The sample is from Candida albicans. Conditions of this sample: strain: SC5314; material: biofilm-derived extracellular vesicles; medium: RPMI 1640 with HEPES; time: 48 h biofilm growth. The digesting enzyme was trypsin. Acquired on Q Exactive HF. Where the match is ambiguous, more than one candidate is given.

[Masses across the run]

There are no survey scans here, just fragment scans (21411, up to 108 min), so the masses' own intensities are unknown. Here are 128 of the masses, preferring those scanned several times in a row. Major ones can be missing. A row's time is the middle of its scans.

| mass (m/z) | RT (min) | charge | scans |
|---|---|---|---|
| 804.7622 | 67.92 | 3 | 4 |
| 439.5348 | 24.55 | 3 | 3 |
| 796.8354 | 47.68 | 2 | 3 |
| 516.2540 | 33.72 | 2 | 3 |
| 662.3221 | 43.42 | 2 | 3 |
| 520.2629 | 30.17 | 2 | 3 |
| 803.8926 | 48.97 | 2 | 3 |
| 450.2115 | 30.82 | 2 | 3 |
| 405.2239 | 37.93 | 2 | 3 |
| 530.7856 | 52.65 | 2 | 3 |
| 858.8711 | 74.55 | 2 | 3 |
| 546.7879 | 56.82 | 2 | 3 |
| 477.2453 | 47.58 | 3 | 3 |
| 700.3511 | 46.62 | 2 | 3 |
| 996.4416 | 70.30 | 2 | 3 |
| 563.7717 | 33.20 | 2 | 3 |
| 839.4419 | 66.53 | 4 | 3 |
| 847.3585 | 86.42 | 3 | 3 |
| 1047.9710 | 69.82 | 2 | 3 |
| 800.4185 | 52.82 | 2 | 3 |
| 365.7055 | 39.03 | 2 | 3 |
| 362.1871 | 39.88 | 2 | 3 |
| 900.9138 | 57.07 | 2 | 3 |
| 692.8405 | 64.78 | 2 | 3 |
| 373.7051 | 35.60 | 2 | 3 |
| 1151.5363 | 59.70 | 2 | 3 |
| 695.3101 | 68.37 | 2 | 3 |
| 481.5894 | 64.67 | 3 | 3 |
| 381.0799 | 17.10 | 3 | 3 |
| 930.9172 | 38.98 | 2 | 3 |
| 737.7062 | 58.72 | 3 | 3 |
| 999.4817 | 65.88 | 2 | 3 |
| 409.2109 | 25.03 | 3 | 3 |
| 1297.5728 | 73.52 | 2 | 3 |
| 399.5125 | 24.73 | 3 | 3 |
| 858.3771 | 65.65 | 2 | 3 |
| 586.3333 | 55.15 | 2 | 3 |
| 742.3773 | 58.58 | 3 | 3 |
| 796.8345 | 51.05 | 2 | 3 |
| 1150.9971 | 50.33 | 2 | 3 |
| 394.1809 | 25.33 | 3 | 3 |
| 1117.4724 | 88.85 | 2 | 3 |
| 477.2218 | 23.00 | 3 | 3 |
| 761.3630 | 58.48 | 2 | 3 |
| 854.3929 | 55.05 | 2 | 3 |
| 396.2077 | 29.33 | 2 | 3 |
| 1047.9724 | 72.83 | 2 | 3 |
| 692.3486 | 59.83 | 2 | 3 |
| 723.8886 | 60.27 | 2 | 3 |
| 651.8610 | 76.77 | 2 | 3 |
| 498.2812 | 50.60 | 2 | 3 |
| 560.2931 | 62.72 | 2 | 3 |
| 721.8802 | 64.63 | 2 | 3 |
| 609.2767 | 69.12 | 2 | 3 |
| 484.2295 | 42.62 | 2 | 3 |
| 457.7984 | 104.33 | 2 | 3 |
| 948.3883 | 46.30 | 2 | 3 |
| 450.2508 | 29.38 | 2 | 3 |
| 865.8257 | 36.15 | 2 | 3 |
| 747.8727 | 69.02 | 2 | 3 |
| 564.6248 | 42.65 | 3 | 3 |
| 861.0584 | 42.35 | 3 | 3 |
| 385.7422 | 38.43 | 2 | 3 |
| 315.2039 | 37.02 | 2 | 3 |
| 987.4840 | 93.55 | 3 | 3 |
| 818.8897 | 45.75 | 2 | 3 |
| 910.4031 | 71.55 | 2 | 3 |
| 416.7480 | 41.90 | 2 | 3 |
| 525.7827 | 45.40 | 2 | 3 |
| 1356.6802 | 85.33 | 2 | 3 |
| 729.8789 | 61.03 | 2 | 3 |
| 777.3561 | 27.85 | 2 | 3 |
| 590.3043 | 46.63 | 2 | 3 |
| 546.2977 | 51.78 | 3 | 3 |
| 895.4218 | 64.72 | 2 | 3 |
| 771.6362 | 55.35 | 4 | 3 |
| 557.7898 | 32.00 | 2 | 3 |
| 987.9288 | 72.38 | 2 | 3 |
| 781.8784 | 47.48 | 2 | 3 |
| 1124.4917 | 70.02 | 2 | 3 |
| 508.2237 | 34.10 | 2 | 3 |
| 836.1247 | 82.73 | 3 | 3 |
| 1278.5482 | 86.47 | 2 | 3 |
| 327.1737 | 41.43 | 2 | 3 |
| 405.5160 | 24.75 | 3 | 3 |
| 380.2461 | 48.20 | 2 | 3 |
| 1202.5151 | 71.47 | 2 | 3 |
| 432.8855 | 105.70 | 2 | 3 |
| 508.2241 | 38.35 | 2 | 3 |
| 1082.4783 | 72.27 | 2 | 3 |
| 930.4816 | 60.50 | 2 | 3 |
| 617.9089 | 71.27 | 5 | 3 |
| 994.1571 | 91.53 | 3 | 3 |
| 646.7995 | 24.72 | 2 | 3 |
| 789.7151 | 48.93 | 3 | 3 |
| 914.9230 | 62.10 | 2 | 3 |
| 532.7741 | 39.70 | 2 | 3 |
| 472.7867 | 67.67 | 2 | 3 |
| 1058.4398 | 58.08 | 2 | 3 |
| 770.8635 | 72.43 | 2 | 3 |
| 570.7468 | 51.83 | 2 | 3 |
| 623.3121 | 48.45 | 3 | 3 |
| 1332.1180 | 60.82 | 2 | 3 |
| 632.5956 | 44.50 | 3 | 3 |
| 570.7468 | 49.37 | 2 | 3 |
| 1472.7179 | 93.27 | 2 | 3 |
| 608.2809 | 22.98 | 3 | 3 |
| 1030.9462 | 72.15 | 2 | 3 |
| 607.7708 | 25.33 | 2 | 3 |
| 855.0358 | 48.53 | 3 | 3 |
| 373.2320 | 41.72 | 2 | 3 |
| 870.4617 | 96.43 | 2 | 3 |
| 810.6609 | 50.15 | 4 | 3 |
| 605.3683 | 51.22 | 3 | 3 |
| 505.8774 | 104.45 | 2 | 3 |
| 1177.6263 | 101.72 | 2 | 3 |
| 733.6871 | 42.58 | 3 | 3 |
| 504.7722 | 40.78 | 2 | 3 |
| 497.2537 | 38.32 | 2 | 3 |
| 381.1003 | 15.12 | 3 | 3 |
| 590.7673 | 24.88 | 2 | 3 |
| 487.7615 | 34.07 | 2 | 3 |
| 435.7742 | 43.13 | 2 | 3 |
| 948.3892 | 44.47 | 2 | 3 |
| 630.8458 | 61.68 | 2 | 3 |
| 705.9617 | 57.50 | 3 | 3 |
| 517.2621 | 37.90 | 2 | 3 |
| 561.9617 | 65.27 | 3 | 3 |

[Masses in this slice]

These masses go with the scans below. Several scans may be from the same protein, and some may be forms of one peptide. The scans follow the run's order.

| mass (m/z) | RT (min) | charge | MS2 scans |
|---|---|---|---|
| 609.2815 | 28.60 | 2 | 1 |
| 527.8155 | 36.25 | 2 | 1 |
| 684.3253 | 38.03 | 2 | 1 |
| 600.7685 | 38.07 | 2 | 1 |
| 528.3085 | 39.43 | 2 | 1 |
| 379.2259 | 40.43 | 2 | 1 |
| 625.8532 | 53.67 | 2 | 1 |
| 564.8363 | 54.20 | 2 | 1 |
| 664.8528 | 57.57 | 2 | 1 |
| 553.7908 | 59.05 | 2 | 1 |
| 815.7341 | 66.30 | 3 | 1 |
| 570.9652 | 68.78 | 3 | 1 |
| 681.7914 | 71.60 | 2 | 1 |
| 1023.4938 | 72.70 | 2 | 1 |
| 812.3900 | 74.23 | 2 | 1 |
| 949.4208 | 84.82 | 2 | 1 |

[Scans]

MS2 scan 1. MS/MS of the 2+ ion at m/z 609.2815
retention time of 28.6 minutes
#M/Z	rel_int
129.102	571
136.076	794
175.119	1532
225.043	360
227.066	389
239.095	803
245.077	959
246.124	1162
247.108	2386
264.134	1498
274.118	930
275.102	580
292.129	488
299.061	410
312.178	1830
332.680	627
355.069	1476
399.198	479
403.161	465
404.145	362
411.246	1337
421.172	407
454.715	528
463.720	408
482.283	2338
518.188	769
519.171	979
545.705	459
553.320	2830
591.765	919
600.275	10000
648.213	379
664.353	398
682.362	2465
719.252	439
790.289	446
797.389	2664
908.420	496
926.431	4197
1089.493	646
Marked peaks: 175.119 y1+ | 312.178 y2+ | 411.246 y3+ | 482.283 y4+ | 553.320 y5+ | 682.362 y6+ | 797.389 y7+ | 399.198 y7++ | 926.431 y8+ | 463.720 y8++ | 1089.493 y9+ | 292.129 b2+ | 421.172 b3+ | 664.353 y6-H2O+ | 332.680 y6-H2O++ | 908.420 y8-H2O+ | 454.715 y8-H2O++ | 274.118 b2-H2O+ | 275.102 b2-NH3+ | 403.161 b3-H2O+ | 404.145 b3-NH3+ | 518.188 b4-H2O+ | 519.171 b4-NH3+ | 648.213 b5-NH3+ | 719.252 b6-NH3+ | 790.289 b7-NH3+ | 264.134 a2+ | 600.275 parent-H2O++ | 227.066 int. ED-H2O | 245.077 int. ED | 136.076 Y immonium
Top candidate: QYEDEAAVHR (firm)
Protein: Alpha-1,2-mannosyltransferase MNN26 (MNN26, Q59R28)

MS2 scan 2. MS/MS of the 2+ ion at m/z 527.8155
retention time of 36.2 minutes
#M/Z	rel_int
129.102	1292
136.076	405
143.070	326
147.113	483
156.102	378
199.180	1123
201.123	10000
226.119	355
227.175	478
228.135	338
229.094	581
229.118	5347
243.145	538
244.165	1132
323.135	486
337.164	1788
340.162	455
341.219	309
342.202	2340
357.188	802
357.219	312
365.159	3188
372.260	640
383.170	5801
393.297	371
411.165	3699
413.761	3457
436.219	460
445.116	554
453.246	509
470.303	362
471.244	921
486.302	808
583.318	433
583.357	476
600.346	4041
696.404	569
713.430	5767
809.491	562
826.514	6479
Marked peaks: 147.113 y1+ | 244.165 y2+ | 372.260 y3+ | 486.302 y4+ | 600.346 y5+ | 713.430 y6+ | 357.219 y6++ | 826.514 y7+ | 413.761 y7++ | 470.303 y8++ | 229.118 b2+ | 342.202 b3+ | 129.102 y1-H2O+ | 583.318 y5-NH3+ | 696.404 y6-NH3+ | 809.491 y7-NH3+ | 201.123 a2+ | 199.180 int. IL-CO | 227.175 int. IL | 228.135 int. LN | 229.094 int. NN | 243.145 int. NK | 341.219 int. LLN | 357.188 int. NNK
Top candidate: DILLNNKPK (firm)
Protein: Alpha-1,2-mannosyltransferase MNN26 (MNN26, Q59R28)

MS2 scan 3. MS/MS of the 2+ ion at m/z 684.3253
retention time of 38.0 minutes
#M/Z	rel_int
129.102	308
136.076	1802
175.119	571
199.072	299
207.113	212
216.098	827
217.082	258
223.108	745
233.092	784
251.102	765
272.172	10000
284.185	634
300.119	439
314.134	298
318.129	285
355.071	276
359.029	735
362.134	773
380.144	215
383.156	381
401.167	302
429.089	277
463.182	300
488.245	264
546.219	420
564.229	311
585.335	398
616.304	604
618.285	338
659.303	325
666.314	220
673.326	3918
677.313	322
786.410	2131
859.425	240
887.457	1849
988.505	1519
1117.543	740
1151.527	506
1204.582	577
Marked peaks: 175.119 y1+ | 272.172 y2+ | 488.245 y4+ | 616.304 y5+ | 673.326 y6+ | 786.410 y7+ | 887.457 y8+ | 988.505 y9+ | 1117.543 y10+ | 1204.582 y11+ | 251.102 b2+ | 380.144 b3+ | 233.092 b2-H2O+ | 362.134 b3-H2O+ | 463.182 b4-H2O+ | 564.229 b5-H2O+ | 677.313 b6-H2O+ | 223.108 a2+ | 199.072 int. SE-H2O | 217.082 int. SE | 300.119 int. SET-H2O | 314.134 int. TDP | 318.129 int. SET | 136.076 Y immonium
Top candidate: YSETTLGQTDPR (firm)
Protein: Alpha-1,2-mannosyltransferase MNN26 (MNN26, Q59R28)

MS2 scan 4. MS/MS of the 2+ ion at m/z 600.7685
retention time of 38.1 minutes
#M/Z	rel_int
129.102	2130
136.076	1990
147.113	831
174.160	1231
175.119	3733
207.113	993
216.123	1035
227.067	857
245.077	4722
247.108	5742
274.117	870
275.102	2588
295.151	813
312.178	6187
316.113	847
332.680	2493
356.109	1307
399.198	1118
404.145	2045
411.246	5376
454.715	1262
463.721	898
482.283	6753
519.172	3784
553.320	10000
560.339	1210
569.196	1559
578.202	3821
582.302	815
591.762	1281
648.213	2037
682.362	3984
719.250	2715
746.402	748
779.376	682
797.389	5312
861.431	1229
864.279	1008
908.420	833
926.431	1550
Compared with scan 1, the neutral mass is about 17.03 Da lighter. The peaks in common include that scan's y3+, y4+, y5+, y6+, y7+, y7++, y8+ and y8++. Moved by the same mass: scan 1's b2+ to 275.102, b3+ to 404.145.
Marked peaks: 175.119 y1+ | 312.178 y2+ | 411.246 y3+ | 482.283 y4+ | 553.320 y5+ | 682.362 y6+ | 797.389 y7+ | 399.198 y7++ | 926.431 y8+ | 463.721 y8++ | 275.102 b2+ | 404.145 b3+ | 519.172 b4+ | 648.213 b5+ | 719.250 b6+ | 295.151 y2-NH3+ | 332.680 y6-H2O++ | 779.376 y7-H2O+ | 908.420 y8-H2O+ | 454.715 y8-H2O++ | 247.108 a2+ | 591.762 parent-H2O++ | 227.067 int. ED-H2O | 245.077 int. ED | 316.113 int. DEA | 136.076 Y immonium
Top candidate: (pyro)-QYEDEAAVHR (firm)
Protein: Alpha-1,2-mannosyltransferase MNN26 (MNN26, Q59R28)

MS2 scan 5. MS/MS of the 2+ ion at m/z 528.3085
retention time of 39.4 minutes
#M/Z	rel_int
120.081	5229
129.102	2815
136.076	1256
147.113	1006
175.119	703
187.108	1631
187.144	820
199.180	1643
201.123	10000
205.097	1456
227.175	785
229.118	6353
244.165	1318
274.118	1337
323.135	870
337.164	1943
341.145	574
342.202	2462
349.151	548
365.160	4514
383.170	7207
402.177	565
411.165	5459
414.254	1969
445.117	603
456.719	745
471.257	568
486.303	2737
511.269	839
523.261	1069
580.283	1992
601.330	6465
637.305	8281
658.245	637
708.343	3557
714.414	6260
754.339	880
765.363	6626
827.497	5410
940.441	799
Relative to scan 2, this peptide measures about 0.99 Da heavier. Shared peaks include that scan's b2+, b3+, y1+, y2+ and y4+. Moved by the same mass, divided by the ion's charge: scan 2's y5+ to 601.330, y6+ to 714.414, y7+ to 827.497, y7++ to 414.254.
Marked peaks: 147.113 y1+ | 244.165 y2+ | 486.303 y4+ | 601.330 y5+ | 714.414 y6+ | 827.497 y7+ | 414.254 y7++ | 229.118 b2+ | 342.202 b3+ | 129.102 y1-H2O+ | 201.123 a2+ | 199.180 int. IL-CO | 227.175 int. IL | 471.257 int. LN(deam)NK
Top candidate: DILLN(deam)NKPK (firm)
Protein: Alpha-1,2-mannosyltransferase MNN26 (MNN26, Q59R28)

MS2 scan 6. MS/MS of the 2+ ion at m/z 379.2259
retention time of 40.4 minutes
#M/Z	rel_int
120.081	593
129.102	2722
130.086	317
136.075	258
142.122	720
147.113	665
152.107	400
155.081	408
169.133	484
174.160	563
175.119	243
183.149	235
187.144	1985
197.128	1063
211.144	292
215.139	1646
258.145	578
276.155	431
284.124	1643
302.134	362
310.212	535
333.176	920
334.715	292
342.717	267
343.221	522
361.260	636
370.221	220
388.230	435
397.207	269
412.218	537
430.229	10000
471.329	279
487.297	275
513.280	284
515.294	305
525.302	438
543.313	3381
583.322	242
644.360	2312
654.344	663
Marked peaks: 147.113 y1+ | 276.155 y2+ | 333.176 y3+ | 430.229 y4+ | 543.313 y5+ | 644.360 y6+ | 215.139 b2+ | 129.102 y1-H2O+ | 130.086 y1-NH3+ | 258.145 y2-H2O+ | 412.218 y4-H2O+ | 525.302 y5-H2O+ | 197.128 b2-H2O+ | 310.212 b3-H2O+ | 187.144 a2+ | 370.221 parent-H2O++ | 155.081 int. PG | 183.149 int. IP-CO | 211.144 int. IP | 284.124 int. PGE | 397.207 int. IPGE
Top candidate: LTIPGEK (firm)
Protein: Alpha-1,2-mannosyltransferase MNN26 (MNN26, Q59R28)

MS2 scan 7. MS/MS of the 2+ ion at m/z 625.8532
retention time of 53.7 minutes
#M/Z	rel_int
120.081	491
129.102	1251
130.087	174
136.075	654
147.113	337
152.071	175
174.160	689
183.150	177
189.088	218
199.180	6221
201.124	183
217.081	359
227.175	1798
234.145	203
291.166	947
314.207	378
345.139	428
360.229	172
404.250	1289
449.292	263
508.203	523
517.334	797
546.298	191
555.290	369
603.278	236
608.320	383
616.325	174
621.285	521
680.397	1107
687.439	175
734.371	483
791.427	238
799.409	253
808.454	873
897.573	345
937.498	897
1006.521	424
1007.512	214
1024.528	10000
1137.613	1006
Marked peaks: 147.113 y1+ | 234.145 y2+ | 291.166 y3+ | 404.250 y4+ | 517.334 y5+ | 680.397 y6+ | 808.454 y7+ | 937.498 y8+ | 1024.528 y9+ | 1137.613 y10+ | 227.175 b2+ | 314.207 b3+ | 734.371 b6+ | 129.102 y1-H2O+ | 130.087 y1-NH3+ | 791.427 y7-NH3+ | 1006.521 y9-H2O+ | 199.180 a2+ | 189.088 int. SE-CO | 201.124 int. IS | 217.081 int. SE | 345.139 int. SEQ | 508.203 int. SEQY | 136.075 Y immonium
Top candidate: IISEQYLLGSK (firm)
Protein: Alpha-1,2-mannosyltransferase MNN26 (MNN26, Q59R28)

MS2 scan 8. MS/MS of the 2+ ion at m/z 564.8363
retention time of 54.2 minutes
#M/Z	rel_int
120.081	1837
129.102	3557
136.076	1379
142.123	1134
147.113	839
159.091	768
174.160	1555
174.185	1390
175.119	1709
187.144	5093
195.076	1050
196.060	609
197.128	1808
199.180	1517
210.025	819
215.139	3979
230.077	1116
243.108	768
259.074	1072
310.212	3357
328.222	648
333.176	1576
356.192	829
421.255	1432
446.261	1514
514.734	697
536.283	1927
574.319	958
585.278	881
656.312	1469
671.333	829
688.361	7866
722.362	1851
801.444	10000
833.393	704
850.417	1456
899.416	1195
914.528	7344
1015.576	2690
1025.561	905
Marked peaks: 147.113 y1+ | 333.176 y3+ | 446.261 y4+ | 574.319 y5+ | 688.361 y6+ | 801.444 y7+ | 914.528 y8+ | 1015.576 y9+ | 215.139 b2+ | 328.222 b3+ | 129.102 y1-H2O+ | 671.333 y6-NH3+ | 197.128 b2-H2O+ | 310.212 b3-H2O+ | 187.144 a2+ | 243.108 int. NQ | 356.192 int. LNQ
Top candidate: LTILNQLGEK (firm)
Protein: Alpha-1,2-mannosyltransferase MNN26 (MNN26, Q59R28)

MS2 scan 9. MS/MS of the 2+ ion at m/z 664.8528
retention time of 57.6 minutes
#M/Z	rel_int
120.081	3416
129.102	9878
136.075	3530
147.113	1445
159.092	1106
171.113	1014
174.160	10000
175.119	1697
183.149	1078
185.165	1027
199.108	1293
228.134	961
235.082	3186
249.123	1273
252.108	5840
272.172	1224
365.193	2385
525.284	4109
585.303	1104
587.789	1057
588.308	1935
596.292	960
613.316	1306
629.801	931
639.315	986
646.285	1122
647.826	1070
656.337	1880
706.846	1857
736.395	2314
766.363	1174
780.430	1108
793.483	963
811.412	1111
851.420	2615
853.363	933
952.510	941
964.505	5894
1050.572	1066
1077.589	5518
Marked peaks: 175.119 y1+ | 736.395 y6+ | 851.420 y7+ | 964.505 y8+ | 1077.589 y9+ | 252.108 b2+ | 365.193 b3+ | 235.082 b2-NH3+ | 656.337 parent-NH3++ | 120.081 F immonium
Top candidate: NHLLDATEIFR (firm)
Protein: Cornichon family protein (CAALFM_C307130WA, A0A1D8PKP3)

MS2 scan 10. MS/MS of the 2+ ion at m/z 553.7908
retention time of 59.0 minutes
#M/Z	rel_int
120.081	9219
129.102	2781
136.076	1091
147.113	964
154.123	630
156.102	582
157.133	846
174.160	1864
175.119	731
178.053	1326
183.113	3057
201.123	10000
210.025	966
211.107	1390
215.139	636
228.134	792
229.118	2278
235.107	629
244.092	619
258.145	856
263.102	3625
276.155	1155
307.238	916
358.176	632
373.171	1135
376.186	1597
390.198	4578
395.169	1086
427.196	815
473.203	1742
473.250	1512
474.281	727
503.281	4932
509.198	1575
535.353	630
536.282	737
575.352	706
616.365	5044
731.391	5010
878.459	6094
Marked peaks: 147.113 y1+ | 276.155 y2+ | 390.198 y3+ | 503.281 y4+ | 616.365 y5+ | 731.391 y6+ | 878.459 y7+ | 229.118 b2+ | 376.186 b3+ | 129.102 y1-H2O+ | 258.145 y2-H2O+ | 373.171 y3-NH3+ | 211.107 b2-H2O+ | 358.176 b3-H2O+ | 473.203 b4-H2O+ | 201.123 a2+ | 228.134 int. IN | 235.107 int. FD-CO | 244.092 int. NE | 263.102 int. FD | 120.081 F immonium
Top candidate: EVFDIINEK (firm)
Protein: Alpha-1,2-mannosyltransferase MNN26 (MNN26, Q59R28)

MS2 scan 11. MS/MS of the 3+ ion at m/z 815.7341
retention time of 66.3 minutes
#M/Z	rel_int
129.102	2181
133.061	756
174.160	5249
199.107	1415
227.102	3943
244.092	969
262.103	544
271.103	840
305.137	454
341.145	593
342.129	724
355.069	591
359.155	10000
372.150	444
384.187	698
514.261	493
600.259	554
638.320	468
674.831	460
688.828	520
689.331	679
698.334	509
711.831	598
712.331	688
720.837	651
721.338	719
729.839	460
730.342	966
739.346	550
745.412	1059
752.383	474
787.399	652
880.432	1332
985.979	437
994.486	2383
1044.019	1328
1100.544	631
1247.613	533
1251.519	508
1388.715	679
Marked peaks: 133.061 y1+ | 262.103 y2+ | 359.155 y3+ | 514.261 b5+ | 638.320 b12++ | 1388.715 b13+ | 787.399 b15++ | 880.432 b17++ | 994.486 b19++ | 1044.019 b20++ | 244.092 y2-H2O+ | 341.145 y3-H2O+ | 342.129 y3-NH3+ | 985.979 b19-NH3++ | 199.107 int. PE-CO | 227.102 int. PE | 372.150 int. NAGE
Top candidate: VDGKNPHDIIDAINAGEIDVPEN (good)
Protein: Large ribosomal subunit protein uL11 (RPL12, Q5AJF7)

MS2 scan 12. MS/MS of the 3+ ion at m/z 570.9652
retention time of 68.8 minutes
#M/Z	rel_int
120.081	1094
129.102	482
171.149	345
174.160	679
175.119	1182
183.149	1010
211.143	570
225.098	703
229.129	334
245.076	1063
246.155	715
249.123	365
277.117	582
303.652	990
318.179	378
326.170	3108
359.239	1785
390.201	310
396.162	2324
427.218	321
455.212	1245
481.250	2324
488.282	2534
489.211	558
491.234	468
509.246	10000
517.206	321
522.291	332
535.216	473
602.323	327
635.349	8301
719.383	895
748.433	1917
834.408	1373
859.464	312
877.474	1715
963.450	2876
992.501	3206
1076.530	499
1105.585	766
Marked peaks: 175.119 y1+ | 246.155 y2+ | 359.239 y3+ | 488.282 y4+ | 635.349 y5+ | 318.179 y5++ | 748.433 y6+ | 877.474 y7+ | 992.501 y8+ | 1105.585 y9+ | 225.098 b2+ | 396.162 b4+ | 509.246 b5+ | 303.652 b6++ | 719.383 b7+ | 834.408 b8+ | 963.450 b9+ | 1076.530 b10+ | 229.129 y2-NH3+ | 859.464 y7-H2O+ | 491.234 b5-H2O+ | 481.250 a5+ | 183.149 int. IP-CO | 211.143 int. IP | 245.076 int. DE | 249.123 int. FE-CO | 277.117 int. FE | 326.170 int. PLD | 390.201 int. EIF | 455.212 int. PLDE | 120.081 F immonium
Top candidate: HSGNIPLDEIFEIAR (firm)
Protein: Large ribosomal subunit protein uL11 (RPL12, Q5AJF7)

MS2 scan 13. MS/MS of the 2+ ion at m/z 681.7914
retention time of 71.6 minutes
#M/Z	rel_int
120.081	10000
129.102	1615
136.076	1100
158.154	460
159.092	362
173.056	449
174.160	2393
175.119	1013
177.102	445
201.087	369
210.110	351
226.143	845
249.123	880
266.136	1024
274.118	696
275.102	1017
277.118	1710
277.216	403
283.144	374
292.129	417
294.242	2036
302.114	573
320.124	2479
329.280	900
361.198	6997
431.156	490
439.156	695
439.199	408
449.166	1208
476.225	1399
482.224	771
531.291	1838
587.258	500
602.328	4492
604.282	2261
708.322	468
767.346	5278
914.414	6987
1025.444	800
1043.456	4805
Marked peaks: 175.119 y1+ | 361.198 y2+ | 476.225 y3+ | 604.282 y4+ | 767.346 y5+ | 914.414 y6+ | 1043.456 y7+ | 173.056 b2+ | 320.124 b3+ | 449.166 b4+ | 587.258 y4-NH3+ | 1025.444 y7-H2O+ | 302.114 b3-H2O+ | 431.156 b4-H2O+ | 292.129 a3+ | 249.123 int. FE-CO | 277.118 int. FE | 439.199 int. FYQ | 120.081 F immonium | 136.076 Y immonium | 159.092 W immonium
Top candidate: DGFEFYQDWR (firm)
Protein: Alpha-1,2-mannosyltransferase MNN26 (MNN26, Q59R28)

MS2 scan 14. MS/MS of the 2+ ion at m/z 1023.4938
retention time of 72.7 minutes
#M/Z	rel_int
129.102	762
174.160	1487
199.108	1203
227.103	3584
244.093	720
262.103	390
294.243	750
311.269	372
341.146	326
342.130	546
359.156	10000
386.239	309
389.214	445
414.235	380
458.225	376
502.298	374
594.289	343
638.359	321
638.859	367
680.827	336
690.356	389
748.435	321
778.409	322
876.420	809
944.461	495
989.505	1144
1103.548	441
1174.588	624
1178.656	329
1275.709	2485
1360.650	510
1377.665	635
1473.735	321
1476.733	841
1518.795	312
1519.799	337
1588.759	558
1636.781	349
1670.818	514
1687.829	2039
Against scan 11, this peptide measures about 399.21 Da lighter. Shared peaks include that scan's y2+ and y3+. Moved by the same mass, divided by the ion's charge: that scan's b13+ to 989.505 (b9+ here), b17++ to 680.827 (b13++ here).
Marked peaks: 262.103 y2+ | 359.156 y3+ | 458.225 y4+ | 690.356 b6+ | 876.420 b8+ | 989.505 b9+ | 1103.548 b10+ | 1174.588 b11+ | 1360.650 b13+ | 680.827 b13++ | 1473.735 b14+ | 1588.759 b15+ | 1687.829 b16+ | 244.093 y2-H2O+ | 341.146 y3-H2O+ | 342.130 y3-NH3+ | 199.108 int. PE-CO | 227.103 int. PE
Top candidate: NPHDIIDAINAGEIDVPEN (firm)
Protein: Large ribosomal subunit protein uL11 (RPL12, Q5AJF7)

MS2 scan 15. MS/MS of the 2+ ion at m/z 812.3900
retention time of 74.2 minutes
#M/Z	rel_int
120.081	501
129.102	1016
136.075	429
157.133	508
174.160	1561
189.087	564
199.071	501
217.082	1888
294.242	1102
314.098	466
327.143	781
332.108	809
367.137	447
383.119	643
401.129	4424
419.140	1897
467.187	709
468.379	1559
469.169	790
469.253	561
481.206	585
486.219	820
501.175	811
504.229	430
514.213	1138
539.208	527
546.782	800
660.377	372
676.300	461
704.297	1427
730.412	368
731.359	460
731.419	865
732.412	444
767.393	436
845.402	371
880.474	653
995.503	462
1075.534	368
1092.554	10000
Marked peaks: 767.393 y6+ | 880.474 y7+ | 995.503 y8+ | 1092.554 y9+ | 546.782 y9++ | 217.082 b2+ | 332.108 b3+ | 419.140 b4+ | 129.102 y1-H2O+ | 1075.534 y9-NH3+ | 199.071 b2-H2O+ | 314.098 b3-H2O+ | 401.129 b4-H2O+ | 514.213 b5-H2O+ | 189.087 a2+ | 136.075 Y immonium
Top candidate: DTDSIPDLENYLTK (firm)
Protein: Alpha-1,2-mannosyltransferase MNN26 (MNN26, Q59R28)

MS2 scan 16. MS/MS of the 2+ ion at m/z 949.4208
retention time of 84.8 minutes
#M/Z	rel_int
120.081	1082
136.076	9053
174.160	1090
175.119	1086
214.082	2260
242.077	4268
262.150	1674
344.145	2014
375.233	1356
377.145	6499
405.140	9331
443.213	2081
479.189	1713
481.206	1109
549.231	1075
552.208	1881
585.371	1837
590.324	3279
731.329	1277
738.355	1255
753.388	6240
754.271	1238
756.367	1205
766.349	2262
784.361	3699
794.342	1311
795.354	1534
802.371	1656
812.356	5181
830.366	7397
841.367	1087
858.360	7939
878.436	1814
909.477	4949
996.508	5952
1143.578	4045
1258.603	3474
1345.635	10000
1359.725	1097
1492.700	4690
Marked peaks: no assignments
Top candidate: no reliable match

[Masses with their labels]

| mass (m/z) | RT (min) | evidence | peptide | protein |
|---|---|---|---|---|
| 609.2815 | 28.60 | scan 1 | QYEDEAAVHR | MNN26 |
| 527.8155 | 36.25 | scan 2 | DILLNNKPK | MNN26 |
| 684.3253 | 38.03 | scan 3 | YSETTLGQTDPR | MNN26 |
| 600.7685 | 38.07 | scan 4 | (pyro)-QYEDEAAVHR | MNN26 |
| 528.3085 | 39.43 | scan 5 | DILLN(deam)NKPK | MNN26 |
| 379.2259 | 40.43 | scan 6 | LTIPGEK | MNN26 |
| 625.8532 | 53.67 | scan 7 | IISEQYLLGSK | MNN26 |
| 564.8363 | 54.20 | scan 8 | LTILNQLGEK | MNN26 |
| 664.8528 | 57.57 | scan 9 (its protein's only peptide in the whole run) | NHLLDATEIFR | Cornichon family protein (A0A1D8PKP3) (rests on one peptide) |
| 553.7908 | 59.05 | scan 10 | EVFDIINEK | MNN26 |
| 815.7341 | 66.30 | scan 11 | VDGKNPHDIIDAINAGEIDVPEN | RPL12 |
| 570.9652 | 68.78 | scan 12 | HSGNIPLDEIFEIAR | RPL12 |
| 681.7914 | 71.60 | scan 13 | DGFEFYQDWR | MNN26 |
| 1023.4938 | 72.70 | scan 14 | NPHDIIDAINAGEIDVPEN | RPL12 |
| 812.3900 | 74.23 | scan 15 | DTDSIPDLENYLTK | MNN26 |
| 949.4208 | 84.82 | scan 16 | unknown | - |

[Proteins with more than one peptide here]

- Scans 1, 2, 3, 4, 5, 6, 7, 8, 10, 13 and 15: 9 peptides of Alpha-1,2-mannosyltransferase MNN26 (MNN26, Q59R28). These scans cover residues 168-181, 199-207, 230-247, 343-351, 535-556, 596-605 and 717-726 of its 756 residues.
- Scans 11, 12 and 14: 3 peptides of Large ribosomal subunit protein uL11 (RPL12, Q5AJF7). These scans cover residues 100-114 and 143-165 of its 165 residues.